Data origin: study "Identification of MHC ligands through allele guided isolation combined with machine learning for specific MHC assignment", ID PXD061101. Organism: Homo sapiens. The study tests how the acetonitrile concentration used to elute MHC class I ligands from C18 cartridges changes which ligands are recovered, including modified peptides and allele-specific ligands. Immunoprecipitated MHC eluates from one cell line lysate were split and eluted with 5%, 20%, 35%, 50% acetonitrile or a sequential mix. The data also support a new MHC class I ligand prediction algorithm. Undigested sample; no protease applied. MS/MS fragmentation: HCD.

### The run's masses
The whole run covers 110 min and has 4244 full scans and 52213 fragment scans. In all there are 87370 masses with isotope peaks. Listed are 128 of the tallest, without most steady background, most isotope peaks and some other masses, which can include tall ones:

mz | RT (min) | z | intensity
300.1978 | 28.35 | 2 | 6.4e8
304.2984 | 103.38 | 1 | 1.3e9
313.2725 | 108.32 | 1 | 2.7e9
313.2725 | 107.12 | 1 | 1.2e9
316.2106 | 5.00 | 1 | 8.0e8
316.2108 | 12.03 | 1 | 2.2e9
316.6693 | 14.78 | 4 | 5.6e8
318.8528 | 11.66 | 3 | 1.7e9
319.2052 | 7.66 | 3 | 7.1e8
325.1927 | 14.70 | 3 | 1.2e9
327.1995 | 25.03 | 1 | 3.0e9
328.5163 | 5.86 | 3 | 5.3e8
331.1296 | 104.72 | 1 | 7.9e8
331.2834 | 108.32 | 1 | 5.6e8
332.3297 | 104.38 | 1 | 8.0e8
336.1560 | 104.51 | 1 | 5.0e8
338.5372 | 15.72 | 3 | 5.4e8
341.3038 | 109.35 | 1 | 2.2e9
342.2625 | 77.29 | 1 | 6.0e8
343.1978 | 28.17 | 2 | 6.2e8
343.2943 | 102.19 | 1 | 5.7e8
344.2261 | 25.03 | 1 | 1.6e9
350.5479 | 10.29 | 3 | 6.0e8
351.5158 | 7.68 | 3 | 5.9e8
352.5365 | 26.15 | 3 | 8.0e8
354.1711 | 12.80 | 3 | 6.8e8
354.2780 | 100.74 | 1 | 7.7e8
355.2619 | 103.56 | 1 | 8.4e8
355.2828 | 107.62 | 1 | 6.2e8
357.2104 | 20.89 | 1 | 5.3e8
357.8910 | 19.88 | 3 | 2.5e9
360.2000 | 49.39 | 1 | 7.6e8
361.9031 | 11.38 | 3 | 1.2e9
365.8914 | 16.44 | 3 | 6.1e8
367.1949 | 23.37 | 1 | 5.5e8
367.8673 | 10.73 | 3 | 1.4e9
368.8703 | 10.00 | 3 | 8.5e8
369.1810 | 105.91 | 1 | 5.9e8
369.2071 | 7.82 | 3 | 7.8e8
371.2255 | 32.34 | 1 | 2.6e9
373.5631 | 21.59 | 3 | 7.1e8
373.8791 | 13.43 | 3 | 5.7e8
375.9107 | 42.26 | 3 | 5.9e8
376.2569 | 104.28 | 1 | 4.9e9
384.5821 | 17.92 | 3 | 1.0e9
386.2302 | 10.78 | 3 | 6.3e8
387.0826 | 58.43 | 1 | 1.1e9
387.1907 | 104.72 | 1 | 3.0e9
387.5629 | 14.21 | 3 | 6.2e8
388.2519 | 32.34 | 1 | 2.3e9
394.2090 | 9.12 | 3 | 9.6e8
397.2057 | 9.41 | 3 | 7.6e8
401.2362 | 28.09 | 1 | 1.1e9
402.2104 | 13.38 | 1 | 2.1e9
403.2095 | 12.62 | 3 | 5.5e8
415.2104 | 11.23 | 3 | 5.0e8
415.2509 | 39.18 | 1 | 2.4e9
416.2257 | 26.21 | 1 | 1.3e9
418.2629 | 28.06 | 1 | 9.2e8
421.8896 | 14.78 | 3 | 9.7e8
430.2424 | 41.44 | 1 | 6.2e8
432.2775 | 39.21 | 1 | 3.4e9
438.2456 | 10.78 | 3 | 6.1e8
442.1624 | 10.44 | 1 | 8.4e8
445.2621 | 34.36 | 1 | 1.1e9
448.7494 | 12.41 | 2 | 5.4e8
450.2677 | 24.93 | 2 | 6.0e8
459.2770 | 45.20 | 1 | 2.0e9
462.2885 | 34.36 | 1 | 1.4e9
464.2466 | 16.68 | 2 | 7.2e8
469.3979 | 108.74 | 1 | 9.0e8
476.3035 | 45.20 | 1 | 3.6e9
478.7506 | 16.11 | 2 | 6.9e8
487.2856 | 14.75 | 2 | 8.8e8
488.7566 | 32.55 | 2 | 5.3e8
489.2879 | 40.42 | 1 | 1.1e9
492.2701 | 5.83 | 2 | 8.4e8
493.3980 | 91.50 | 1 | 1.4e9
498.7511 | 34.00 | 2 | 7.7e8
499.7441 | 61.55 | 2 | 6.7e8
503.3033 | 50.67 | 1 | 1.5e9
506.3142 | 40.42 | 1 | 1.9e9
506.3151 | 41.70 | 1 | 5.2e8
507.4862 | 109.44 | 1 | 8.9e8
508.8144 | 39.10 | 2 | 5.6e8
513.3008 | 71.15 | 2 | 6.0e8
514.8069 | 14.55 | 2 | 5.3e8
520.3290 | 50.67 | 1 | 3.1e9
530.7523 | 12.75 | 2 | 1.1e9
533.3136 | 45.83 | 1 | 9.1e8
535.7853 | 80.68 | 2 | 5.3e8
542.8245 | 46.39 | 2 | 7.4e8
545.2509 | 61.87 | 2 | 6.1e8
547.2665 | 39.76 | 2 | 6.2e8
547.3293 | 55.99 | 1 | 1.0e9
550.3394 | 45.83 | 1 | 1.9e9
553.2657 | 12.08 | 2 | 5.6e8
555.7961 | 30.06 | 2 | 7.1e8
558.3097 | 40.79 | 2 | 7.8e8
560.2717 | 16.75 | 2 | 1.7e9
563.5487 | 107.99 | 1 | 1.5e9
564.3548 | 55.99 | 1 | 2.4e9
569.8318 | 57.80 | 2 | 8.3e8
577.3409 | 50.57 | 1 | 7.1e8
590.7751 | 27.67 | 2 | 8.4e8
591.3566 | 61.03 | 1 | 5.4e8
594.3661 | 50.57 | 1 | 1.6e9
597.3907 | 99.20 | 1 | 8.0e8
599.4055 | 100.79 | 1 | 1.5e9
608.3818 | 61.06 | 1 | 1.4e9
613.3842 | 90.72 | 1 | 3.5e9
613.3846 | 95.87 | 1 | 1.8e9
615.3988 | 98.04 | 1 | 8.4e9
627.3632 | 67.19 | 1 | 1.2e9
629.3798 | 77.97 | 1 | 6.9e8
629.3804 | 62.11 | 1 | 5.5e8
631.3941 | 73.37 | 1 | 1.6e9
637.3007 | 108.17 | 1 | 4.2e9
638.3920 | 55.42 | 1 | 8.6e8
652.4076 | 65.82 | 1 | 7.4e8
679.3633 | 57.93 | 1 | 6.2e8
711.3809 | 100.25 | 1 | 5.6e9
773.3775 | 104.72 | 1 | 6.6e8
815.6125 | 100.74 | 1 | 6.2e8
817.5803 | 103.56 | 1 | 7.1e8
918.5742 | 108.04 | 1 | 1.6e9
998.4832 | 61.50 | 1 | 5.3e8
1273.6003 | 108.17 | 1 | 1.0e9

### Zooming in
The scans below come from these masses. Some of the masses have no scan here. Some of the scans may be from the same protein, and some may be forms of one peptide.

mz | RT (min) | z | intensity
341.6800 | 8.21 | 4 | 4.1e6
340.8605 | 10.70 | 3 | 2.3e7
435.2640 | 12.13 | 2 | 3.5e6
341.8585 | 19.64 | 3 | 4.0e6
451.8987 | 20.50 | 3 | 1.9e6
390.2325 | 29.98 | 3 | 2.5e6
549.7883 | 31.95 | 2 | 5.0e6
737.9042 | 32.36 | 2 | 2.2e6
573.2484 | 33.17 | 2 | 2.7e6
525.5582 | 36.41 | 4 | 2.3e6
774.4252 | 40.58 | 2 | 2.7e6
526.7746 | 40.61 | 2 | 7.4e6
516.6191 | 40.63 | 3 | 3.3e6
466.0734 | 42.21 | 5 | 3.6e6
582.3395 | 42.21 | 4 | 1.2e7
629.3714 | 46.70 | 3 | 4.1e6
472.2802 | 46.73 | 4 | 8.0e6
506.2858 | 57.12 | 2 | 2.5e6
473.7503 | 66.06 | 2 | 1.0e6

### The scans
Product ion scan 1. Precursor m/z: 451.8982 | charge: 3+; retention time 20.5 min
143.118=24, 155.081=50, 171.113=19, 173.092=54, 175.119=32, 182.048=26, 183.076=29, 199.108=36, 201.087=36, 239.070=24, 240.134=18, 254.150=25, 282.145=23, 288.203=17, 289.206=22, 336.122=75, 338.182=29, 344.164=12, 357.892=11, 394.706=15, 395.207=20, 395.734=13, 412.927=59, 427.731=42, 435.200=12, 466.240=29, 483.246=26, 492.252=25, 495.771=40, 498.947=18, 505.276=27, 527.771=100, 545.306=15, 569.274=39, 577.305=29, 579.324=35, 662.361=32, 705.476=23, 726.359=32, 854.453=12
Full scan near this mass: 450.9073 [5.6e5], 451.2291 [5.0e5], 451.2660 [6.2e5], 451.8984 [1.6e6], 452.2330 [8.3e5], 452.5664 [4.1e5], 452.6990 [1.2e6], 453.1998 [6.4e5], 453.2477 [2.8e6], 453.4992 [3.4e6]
Proposed sequence: EAVAEKM(ox)LQYR - almost certain
From: StAR-related lipid transfer protein 5 (STARD5, Q9NSY2)
What each peak is: 175.119 [y1] | 338.182 [y2] | 466.240 [y3] | 579.324 [y4] | 726.359 [y5] | 854.453 [y6] | 427.731 [y6++] | 492.252 [y7++] | 527.771 [y8++] | 577.305 [y9++] | 201.087 [b2] | 662.361 [y5-CH4SO] | 395.734 [y6-CH4SO++] | 483.246 [y7-H2O++] | 495.771 [y8-CH4SO++] | 545.306 [y9-CH4SO++] | 183.076 [b2-H2O] | 282.145 [b3-H2O] | 173.092 [a2] | 143.118 [AV-CO internal] | 171.113 [AV internal]

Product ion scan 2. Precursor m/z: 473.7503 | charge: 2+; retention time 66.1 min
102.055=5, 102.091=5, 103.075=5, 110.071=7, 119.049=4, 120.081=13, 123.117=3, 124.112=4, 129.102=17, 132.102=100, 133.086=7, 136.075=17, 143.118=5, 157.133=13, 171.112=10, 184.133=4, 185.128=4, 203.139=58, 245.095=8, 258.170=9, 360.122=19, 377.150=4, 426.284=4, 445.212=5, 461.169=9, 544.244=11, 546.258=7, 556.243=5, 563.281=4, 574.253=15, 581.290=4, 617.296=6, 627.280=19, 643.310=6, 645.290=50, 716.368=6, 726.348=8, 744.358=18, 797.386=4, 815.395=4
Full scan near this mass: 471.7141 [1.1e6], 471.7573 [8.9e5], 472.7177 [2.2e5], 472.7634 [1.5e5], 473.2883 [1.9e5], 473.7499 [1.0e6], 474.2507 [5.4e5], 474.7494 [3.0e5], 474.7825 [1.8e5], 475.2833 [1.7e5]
Proposed sequence: TPM(ox)DLAVAL - almost certain
From: DNA-binding protein RFXANK (RFXANK, O14593)
What each peak is: 132.102 [y1] | 203.139 [y2] | 461.169 [b4] | 574.253 [b5] | 645.290 [b6] | 744.358 [b7] | 815.395 [b8] | 185.128 [y2-H2O] | 556.243 [b5-H2O] | 581.290 [b6-CH4SO] | 627.280 [b6-H2O] | 726.348 [b7-H2O] | 797.386 [b8-H2O] | 171.112 [a2] | 546.258 [a5] | 617.296 [a6] | 716.368 [a7] | 245.095 [PM(ox) internal] | 360.122 [PM(ox)D internal] | 544.244 [PM(ox)DLA internal] | 643.310 [PM(ox)DLAV internal]

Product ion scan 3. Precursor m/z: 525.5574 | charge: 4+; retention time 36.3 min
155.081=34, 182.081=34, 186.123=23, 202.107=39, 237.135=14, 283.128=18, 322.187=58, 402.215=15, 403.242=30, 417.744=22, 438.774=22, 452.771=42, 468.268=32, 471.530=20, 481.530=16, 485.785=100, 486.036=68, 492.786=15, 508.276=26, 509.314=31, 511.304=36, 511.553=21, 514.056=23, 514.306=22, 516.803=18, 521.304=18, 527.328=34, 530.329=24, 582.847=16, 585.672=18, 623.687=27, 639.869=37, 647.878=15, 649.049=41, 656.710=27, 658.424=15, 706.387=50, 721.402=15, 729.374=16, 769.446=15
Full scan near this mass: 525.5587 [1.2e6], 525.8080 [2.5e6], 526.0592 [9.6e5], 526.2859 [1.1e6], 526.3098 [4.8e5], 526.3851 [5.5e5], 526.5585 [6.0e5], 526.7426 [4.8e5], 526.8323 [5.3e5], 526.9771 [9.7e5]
Proposed sequence: GPGTKKVHVIFNYKGKNVL - almost certain
From: Calreticulin (CALR, P27797)
What each peak is: 530.329 [y5] | 658.424 [y6] | 468.268 [y8++] | 647.878 [y11++] | 649.049 [y17+++] | 511.304 [y18++++] | 155.081 [b2] | 452.771 [b9++] | 509.314 [b10++] | 582.847 [b11++] | 639.869 [b12++] | 721.402 [b13++] | 585.672 [b16+++] | 623.687 [b17+++] | 656.710 [b18+++] | 521.304 [p-NH3++++] | 511.553 [y18++++ iso1]

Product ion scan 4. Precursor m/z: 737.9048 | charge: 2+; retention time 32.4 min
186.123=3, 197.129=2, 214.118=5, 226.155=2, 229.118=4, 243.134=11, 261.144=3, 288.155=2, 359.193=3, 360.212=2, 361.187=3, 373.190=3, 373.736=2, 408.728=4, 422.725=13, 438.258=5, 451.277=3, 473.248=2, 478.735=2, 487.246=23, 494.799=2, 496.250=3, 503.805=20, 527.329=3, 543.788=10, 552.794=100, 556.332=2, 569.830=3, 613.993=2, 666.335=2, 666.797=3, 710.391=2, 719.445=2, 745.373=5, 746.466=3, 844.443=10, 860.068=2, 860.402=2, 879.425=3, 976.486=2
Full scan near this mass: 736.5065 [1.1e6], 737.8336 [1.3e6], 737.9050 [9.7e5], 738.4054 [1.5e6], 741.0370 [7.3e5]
Proposed sequence: unassigned

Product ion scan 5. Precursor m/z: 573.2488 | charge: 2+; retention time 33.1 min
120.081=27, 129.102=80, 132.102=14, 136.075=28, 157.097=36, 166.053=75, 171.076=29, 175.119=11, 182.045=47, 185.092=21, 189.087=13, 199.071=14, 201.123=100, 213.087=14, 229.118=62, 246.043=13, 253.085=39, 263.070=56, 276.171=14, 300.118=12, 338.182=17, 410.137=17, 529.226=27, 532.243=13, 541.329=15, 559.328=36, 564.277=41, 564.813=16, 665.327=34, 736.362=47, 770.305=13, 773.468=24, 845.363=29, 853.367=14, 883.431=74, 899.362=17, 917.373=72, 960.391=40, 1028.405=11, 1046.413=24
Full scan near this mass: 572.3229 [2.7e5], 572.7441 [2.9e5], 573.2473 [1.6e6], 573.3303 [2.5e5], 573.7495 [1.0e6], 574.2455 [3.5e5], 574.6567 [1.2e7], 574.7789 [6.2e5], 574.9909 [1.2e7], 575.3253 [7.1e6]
Proposed sequence: VEFKMEESM(ox) - almost certain
From: Heterogeneous nuclear ribonucleoprotein M (HNRNPM, P52272)
What each peak is: 166.053 [y1] | 253.085 [y2] | 770.305 [y6] | 917.373 [y7] | 1046.413 [y8] | 229.118 [b2] | 189.087 [y2-CH4SO] | 899.362 [y7-H2O] | 1028.405 [y8-H2O] | 201.123 [a2] | 120.081 [imm F]

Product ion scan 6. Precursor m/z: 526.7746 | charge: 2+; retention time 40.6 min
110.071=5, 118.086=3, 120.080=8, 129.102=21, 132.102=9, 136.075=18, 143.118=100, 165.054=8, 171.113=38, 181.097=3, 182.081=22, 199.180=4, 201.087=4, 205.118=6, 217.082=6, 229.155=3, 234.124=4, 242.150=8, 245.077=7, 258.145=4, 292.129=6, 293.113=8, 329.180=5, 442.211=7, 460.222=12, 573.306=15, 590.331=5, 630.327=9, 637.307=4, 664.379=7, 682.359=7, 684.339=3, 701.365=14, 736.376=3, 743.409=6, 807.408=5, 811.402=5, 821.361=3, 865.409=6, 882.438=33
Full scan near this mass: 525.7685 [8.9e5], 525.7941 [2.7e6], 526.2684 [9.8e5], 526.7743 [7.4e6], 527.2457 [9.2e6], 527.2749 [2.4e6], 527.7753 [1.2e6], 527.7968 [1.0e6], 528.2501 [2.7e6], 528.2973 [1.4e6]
Proposed sequence: AVAEKMLQY - almost certain
From: StAR-related lipid transfer protein 5 (STARD5, Q9NSY2)
What each peak is: 182.081 [y1] | 682.359 [y5] | 811.402 [y6] | 882.438 [y7] | 171.113 [b2] | 242.150 [b3] | 630.327 [b6] | 743.409 [b7] | 292.129 [y2-H2O] | 293.113 [y2-NH3] | 865.409 [y7-NH3] | 143.118 [a2] | 201.087 [AE internal] | 258.145 [EK internal] | 329.180 [AEK internal] | 460.222 [AEKM internal] | 136.075 [imm Y]

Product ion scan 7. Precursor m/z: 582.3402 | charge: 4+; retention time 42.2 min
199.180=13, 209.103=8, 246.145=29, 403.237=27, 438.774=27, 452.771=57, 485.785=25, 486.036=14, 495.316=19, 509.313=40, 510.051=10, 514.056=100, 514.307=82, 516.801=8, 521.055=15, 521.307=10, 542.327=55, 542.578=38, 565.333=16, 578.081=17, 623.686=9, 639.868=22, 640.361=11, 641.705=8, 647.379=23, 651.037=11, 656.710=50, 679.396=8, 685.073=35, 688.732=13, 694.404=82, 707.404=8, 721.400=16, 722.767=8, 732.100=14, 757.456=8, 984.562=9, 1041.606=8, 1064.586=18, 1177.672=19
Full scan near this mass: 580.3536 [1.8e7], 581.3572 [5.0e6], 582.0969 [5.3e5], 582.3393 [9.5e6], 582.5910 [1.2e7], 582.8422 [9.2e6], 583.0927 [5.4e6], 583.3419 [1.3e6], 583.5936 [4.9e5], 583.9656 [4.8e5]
Compared with scan 3, the neutral mass is about 227.13 Da heavier. The peaks in common include scan 3's b9++, b10++, b12++, b13++, b17+++ and b18+++. Shifted by that mass: that scan's y5 to 757.456 (y7 here).
Proposed sequence: GPGTKKVHVIFNYKGKNVLIN - almost certain
From: Calreticulin (CALR, P27797)
What each peak is: 246.145 [y2] | 757.456 [y7] | 403.237 [b8++] | 452.771 [b9++] | 509.313 [b10++] | 639.868 [b12++] | 721.400 [b13++] | 623.686 [b17+++] | 984.562 [b18++] | 656.710 [b18+++] | 694.404 [b19+++] | 732.100 [b20+++] | 578.081 [p-NH3++++]

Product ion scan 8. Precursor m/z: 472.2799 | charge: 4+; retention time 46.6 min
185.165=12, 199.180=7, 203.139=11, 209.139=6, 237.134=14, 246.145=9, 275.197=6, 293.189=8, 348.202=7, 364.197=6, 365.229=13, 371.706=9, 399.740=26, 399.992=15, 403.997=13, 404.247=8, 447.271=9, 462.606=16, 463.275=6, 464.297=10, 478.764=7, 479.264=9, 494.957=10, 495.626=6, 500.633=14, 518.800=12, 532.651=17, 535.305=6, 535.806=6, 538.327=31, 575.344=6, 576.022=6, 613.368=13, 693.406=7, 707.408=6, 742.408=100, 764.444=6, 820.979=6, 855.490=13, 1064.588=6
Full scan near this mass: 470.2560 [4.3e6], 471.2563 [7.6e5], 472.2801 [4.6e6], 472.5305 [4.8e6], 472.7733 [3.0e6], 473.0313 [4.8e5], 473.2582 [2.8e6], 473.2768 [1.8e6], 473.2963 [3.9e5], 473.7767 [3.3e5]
Proposed sequence: KVHVIFNYKGKNVLIN - highly likely
From: Calreticulin (CALR, P27797)
What each peak is: 246.145 [y2] | 365.229 [b3] | 464.297 [b4] | 764.444 [b13++] | 820.979 [b14++] | 348.202 [b3-NH3] | 447.271 [b4-NH3]

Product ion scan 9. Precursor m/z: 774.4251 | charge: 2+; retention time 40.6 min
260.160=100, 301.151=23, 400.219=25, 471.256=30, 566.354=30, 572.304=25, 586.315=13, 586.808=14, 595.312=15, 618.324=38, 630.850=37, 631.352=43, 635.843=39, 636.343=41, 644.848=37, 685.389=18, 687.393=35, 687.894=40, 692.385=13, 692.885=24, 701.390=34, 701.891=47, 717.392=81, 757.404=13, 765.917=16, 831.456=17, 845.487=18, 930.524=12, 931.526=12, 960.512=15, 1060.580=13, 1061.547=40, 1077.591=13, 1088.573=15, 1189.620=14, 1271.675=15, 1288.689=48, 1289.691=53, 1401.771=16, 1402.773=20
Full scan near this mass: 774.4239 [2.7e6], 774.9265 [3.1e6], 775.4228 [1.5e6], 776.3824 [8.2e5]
Proposed sequence: KGDVAFVKDQTVIQ - almost certain
From: Serotransferrin (TF, Q29443, Bos taurus), a common contaminant
What each peak is: 260.160 [y2] | 831.456 [y7] | 930.524 [y8] | 1077.591 [y9] | 301.151 [b3] | 400.219 [b4] | 471.256 [b5] | 618.324 [b6] | 717.392 [b7] | 845.487 [b8] | 960.512 [b9] | 1088.573 [b10] | 1189.620 [b11] | 595.312 [b11++] | 1288.689 [b12] | 644.848 [b12++] | 1401.771 [b13] | 701.390 [b13++] | 635.843 [b12-H2O++] | 692.385 [b13-H2O++] | 1060.580 [a10] | 765.917 [p-NH3++] | 636.343 [b12-H2O++ iso1] | 701.891 [b13++ iso1] | 931.526 [y8 iso1] | 1289.691 [b12 iso1] | 1402.773 [b13 iso1]

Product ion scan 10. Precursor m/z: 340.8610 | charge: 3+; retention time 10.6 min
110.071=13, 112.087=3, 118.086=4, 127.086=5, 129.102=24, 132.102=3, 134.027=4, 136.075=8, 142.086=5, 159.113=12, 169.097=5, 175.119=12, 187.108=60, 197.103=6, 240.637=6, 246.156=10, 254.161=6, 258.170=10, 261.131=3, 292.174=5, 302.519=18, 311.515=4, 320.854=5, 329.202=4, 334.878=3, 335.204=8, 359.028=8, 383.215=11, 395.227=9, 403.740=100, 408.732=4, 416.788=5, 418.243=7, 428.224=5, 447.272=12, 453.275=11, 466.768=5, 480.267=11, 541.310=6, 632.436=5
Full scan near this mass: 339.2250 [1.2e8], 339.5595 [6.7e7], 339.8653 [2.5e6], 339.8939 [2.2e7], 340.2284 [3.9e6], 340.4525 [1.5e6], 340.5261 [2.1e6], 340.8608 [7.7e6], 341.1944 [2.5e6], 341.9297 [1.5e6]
Proposed sequence: DVGRLPHAR - almost certain
From: Whirlin (WHRN, Q9P202)
What each peak is: 175.119 [y1] | 246.156 [y2] | 383.215 [y3] | 480.267 [y4] | 240.637 [y4++] | 403.740 [y7++] | 453.275 [y8++] | 302.519 [y8+++] | 428.224 [b4] | 541.310 [b5] | 395.227 [y7-NH3++] | 187.108 [a2] | 110.071 [imm H] | 112.087 [imm R-NH3]

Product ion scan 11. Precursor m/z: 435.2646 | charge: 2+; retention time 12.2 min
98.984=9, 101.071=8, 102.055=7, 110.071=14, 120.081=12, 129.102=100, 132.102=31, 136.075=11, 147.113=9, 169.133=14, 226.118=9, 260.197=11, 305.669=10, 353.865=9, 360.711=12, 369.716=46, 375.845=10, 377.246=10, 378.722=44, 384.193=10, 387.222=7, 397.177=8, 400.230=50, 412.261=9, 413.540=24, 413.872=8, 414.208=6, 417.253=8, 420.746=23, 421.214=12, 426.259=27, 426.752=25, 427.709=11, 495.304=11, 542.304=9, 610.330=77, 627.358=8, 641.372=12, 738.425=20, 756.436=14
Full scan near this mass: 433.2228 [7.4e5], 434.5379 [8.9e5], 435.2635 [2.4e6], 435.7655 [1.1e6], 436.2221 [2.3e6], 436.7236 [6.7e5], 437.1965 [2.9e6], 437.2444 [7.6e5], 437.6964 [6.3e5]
Proposed sequence: PVRAADKL - highly likely
From: SNW domain-containing protein 1 (SNW1, Q13573)
What each peak is: 132.102 [y1] | 260.197 [y2] | 495.304 [b5] | 610.330 [b6] | 305.669 [b6++] | 738.425 [b7] | 369.716 [b7++] | 360.711 [b7-H2O++] | 169.133 [a2] | 426.259 [p-H2O++] | 426.752 [p-NH3++] | 414.208 [RAAD internal]

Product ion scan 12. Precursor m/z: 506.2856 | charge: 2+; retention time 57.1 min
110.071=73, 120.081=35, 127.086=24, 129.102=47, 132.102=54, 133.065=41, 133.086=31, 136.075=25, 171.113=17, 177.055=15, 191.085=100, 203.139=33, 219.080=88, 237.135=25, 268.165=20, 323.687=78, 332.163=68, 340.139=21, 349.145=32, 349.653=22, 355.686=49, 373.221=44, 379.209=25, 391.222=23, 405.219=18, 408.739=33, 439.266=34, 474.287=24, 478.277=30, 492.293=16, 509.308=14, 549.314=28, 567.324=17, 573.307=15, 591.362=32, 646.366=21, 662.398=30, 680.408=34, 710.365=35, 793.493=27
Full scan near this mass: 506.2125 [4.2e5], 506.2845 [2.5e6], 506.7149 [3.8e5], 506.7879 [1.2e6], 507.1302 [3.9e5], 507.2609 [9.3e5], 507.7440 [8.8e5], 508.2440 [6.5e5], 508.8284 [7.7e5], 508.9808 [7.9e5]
Proposed sequence: M(ox)ALLQHVAL - almost certain
From: Rho guanine nucleotide exchange factor 1 (ARHGEF1, Q92888)
What each peak is: 132.102 [y1] | 203.139 [y2] | 439.266 [y4] | 567.324 [y5] | 680.408 [y6] | 793.493 [y7] | 219.080 [b2] | 332.163 [b3] | 573.307 [b5] | 710.365 [b6] | 355.686 [b6++] | 405.219 [b7++] | 268.165 [b3-CH4SO] | 509.308 [b5-CH4SO] | 646.366 [b6-CH4SO] | 191.085 [a2] | 474.287 [p-CH4SO++] | 171.113 [VA internal] | 237.135 [HV internal] | 379.209 [LQH internal] | 478.277 [LQHV internal] | 492.293 [LLQH internal] | 110.071 [imm H]

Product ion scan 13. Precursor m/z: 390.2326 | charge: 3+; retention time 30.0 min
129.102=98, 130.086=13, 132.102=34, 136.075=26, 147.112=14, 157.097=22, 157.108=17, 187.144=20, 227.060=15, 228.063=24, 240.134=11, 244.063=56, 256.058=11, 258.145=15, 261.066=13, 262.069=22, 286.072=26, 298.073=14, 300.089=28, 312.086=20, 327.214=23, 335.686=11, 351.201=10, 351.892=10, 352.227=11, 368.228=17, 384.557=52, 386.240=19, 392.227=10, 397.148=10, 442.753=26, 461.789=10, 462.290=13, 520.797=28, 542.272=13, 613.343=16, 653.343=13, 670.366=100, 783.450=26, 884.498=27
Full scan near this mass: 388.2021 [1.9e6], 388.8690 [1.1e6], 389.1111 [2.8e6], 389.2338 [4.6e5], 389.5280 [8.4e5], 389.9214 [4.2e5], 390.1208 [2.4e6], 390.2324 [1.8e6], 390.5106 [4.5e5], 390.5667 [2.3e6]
Proposed sequence: KGVTLGFRYK - almost certain
From: Large ribosomal subunit protein uL6 (RPL9, P32969)
What each peak is: 147.112 [y1] | 613.343 [y4] | 670.366 [y5] | 335.686 [y5++] | 783.450 [y6] | 392.227 [y6++] | 884.498 [y7] | 442.753 [y7++] | 520.797 [y9++] | 386.240 [b4] | 129.102 [y1-H2O] | 130.086 [y1-NH3] | 653.343 [y5-NH3] | 368.228 [b4-H2O] | 384.557 [p-NH3+++] | 157.097 [GV internal] | 240.134 [GVT-H2O internal] | 258.145 [GVT internal] | 136.075 [imm Y]

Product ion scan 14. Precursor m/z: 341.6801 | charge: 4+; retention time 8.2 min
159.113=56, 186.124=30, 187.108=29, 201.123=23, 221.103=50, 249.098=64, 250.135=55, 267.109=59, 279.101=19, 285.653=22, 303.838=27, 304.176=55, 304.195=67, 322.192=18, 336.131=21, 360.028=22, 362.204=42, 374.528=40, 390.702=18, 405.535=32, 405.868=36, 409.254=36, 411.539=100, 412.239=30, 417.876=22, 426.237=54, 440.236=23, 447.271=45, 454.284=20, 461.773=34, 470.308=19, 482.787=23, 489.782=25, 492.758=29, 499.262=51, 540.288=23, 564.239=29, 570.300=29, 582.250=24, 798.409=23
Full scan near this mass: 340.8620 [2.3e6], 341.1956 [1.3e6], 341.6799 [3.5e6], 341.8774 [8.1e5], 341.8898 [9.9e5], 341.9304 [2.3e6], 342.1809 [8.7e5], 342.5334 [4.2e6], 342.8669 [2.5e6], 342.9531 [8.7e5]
Proposed sequence: IEHSVEVAHGKAS - almost certain
From: Lysosomal-associated transmembrane protein 5 (LAPTM5, Q13571)
What each peak is: 362.204 [y4] | 499.262 [y5] | 250.135 [y5++] | 570.300 [y6] | 285.653 [y6++] | 798.409 [y8] | 492.758 [y10++] | 374.528 [y11+++] | 390.702 [y8-H2O++] | 440.236 [y9-H2O++]

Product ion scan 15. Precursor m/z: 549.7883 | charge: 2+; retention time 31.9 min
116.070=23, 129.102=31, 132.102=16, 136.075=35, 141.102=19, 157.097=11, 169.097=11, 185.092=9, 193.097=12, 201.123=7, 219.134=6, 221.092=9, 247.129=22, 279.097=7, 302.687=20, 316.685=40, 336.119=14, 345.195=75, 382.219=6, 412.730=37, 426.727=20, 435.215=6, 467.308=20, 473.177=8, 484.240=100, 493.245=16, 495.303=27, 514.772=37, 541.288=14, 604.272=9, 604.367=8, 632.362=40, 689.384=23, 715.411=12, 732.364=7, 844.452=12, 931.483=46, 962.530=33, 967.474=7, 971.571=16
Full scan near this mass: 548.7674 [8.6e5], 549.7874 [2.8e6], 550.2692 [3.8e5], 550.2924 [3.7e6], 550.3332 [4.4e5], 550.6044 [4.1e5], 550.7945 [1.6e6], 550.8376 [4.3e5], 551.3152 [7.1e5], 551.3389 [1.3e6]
Proposed sequence: RPQIHGYDL - almost certain
From: Elongator complex protein 2 (ELP2, Q6IA86)
What each peak is: 132.102 [y1] | 247.129 [y2] | 604.272 [y5] | 382.219 [b3] | 495.303 [b4] | 632.362 [b5] | 316.685 [b5++] | 689.384 [b6] | 345.195 [b6++] | 426.727 [b7++] | 967.474 [b8] | 484.240 [b8++] | 467.308 [a4] | 604.367 [a5] | 193.097 [GY-CO internal] | 221.092 [GY internal] | 279.097 [YD internal] | 336.119 [GYD internal] | 473.177 [HGYD internal] | 136.075 [imm Y]

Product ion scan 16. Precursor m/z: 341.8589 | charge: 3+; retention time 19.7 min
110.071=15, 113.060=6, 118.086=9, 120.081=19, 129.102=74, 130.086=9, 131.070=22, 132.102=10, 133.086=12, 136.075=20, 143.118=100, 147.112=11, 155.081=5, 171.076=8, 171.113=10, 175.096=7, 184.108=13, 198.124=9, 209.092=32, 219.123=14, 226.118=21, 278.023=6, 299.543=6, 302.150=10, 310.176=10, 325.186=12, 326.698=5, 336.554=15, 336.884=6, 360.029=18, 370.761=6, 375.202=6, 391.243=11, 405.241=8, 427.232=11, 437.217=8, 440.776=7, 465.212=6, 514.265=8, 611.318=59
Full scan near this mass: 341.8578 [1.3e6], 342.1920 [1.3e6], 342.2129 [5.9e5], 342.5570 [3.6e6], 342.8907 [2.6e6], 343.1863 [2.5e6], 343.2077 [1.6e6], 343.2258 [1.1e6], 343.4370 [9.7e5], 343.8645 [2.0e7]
Proposed sequence: GINKPGFYK - almost certain
From: Whirlin (WHRN, Q9P202)
What each peak is: 147.112 [y1] | 310.176 [y2] | 514.265 [y4] | 611.318 [y5] | 427.232 [y7++] | 171.113 [b2] | 129.102 [y1-H2O] | 130.086 [y1-NH3] | 198.124 [b4-H2O++] | 143.118 [a2] | 155.081 [PG internal] | 302.150 [PGF internal] | 465.212 [PGFY internal] | 120.081 [imm F] | 136.075 [imm Y]

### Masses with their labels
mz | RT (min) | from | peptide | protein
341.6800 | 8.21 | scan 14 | IEHSVEVAHGKAS | LAPTM5
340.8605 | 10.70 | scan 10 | DVGRLPHAR | WHRN
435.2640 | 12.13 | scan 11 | PVRAADKL | SNW1
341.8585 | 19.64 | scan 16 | GINKPGFYK | WHRN
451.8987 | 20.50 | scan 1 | EAVAEKM(ox)LQYR | STARD5
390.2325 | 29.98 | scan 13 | KGVTLGFRYK | RPL9
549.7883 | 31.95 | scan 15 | RPQIHGYDL | ELP2
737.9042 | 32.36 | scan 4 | unlabelled | -
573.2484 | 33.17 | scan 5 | VEFKMEESM(ox) | HNRNPM
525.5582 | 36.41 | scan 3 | GPGTKKVHVIFNYKGKNVL | CALR
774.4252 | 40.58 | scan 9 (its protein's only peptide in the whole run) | KGDVAFVKDQTVIQ | TF of Bos taurus, a contaminant (rests on one peptide)
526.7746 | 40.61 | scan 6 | AVAEKMLQY | STARD5
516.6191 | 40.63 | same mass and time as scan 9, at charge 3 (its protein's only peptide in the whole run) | KGDVAFVKDQTVIQ | TF of Bos taurus, a contaminant (rests on one peptide)
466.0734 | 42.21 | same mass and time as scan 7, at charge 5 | GPGTKKVHVIFNYKGKNVLIN | CALR
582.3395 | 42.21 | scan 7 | GPGTKKVHVIFNYKGKNVLIN | CALR
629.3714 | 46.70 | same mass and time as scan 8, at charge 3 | KVHVIFNYKGKNVLIN | CALR
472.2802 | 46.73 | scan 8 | KVHVIFNYKGKNVLIN | CALR
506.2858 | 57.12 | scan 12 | M(ox)ALLQHVAL | ARHGEF1
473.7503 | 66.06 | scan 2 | TPM(ox)DLAVAL | RFXANK

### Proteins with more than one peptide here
- Scans 1 and 6: 2 peptides of StAR-related lipid transfer protein 5 (STARD5, Q9NSY2). These scans cover residues 11-21 of its 213 residues.
- Scans 3, 7 and 8: 3 peptides of Calreticulin (CALR, P27797). These scans cover residues 138-158 of its 417 residues.
- Scans 10 and 16: 2 peptides of Whirlin (WHRN, Q9P202). These scans cover residues 358-366 and 398-406 of its 907 residues.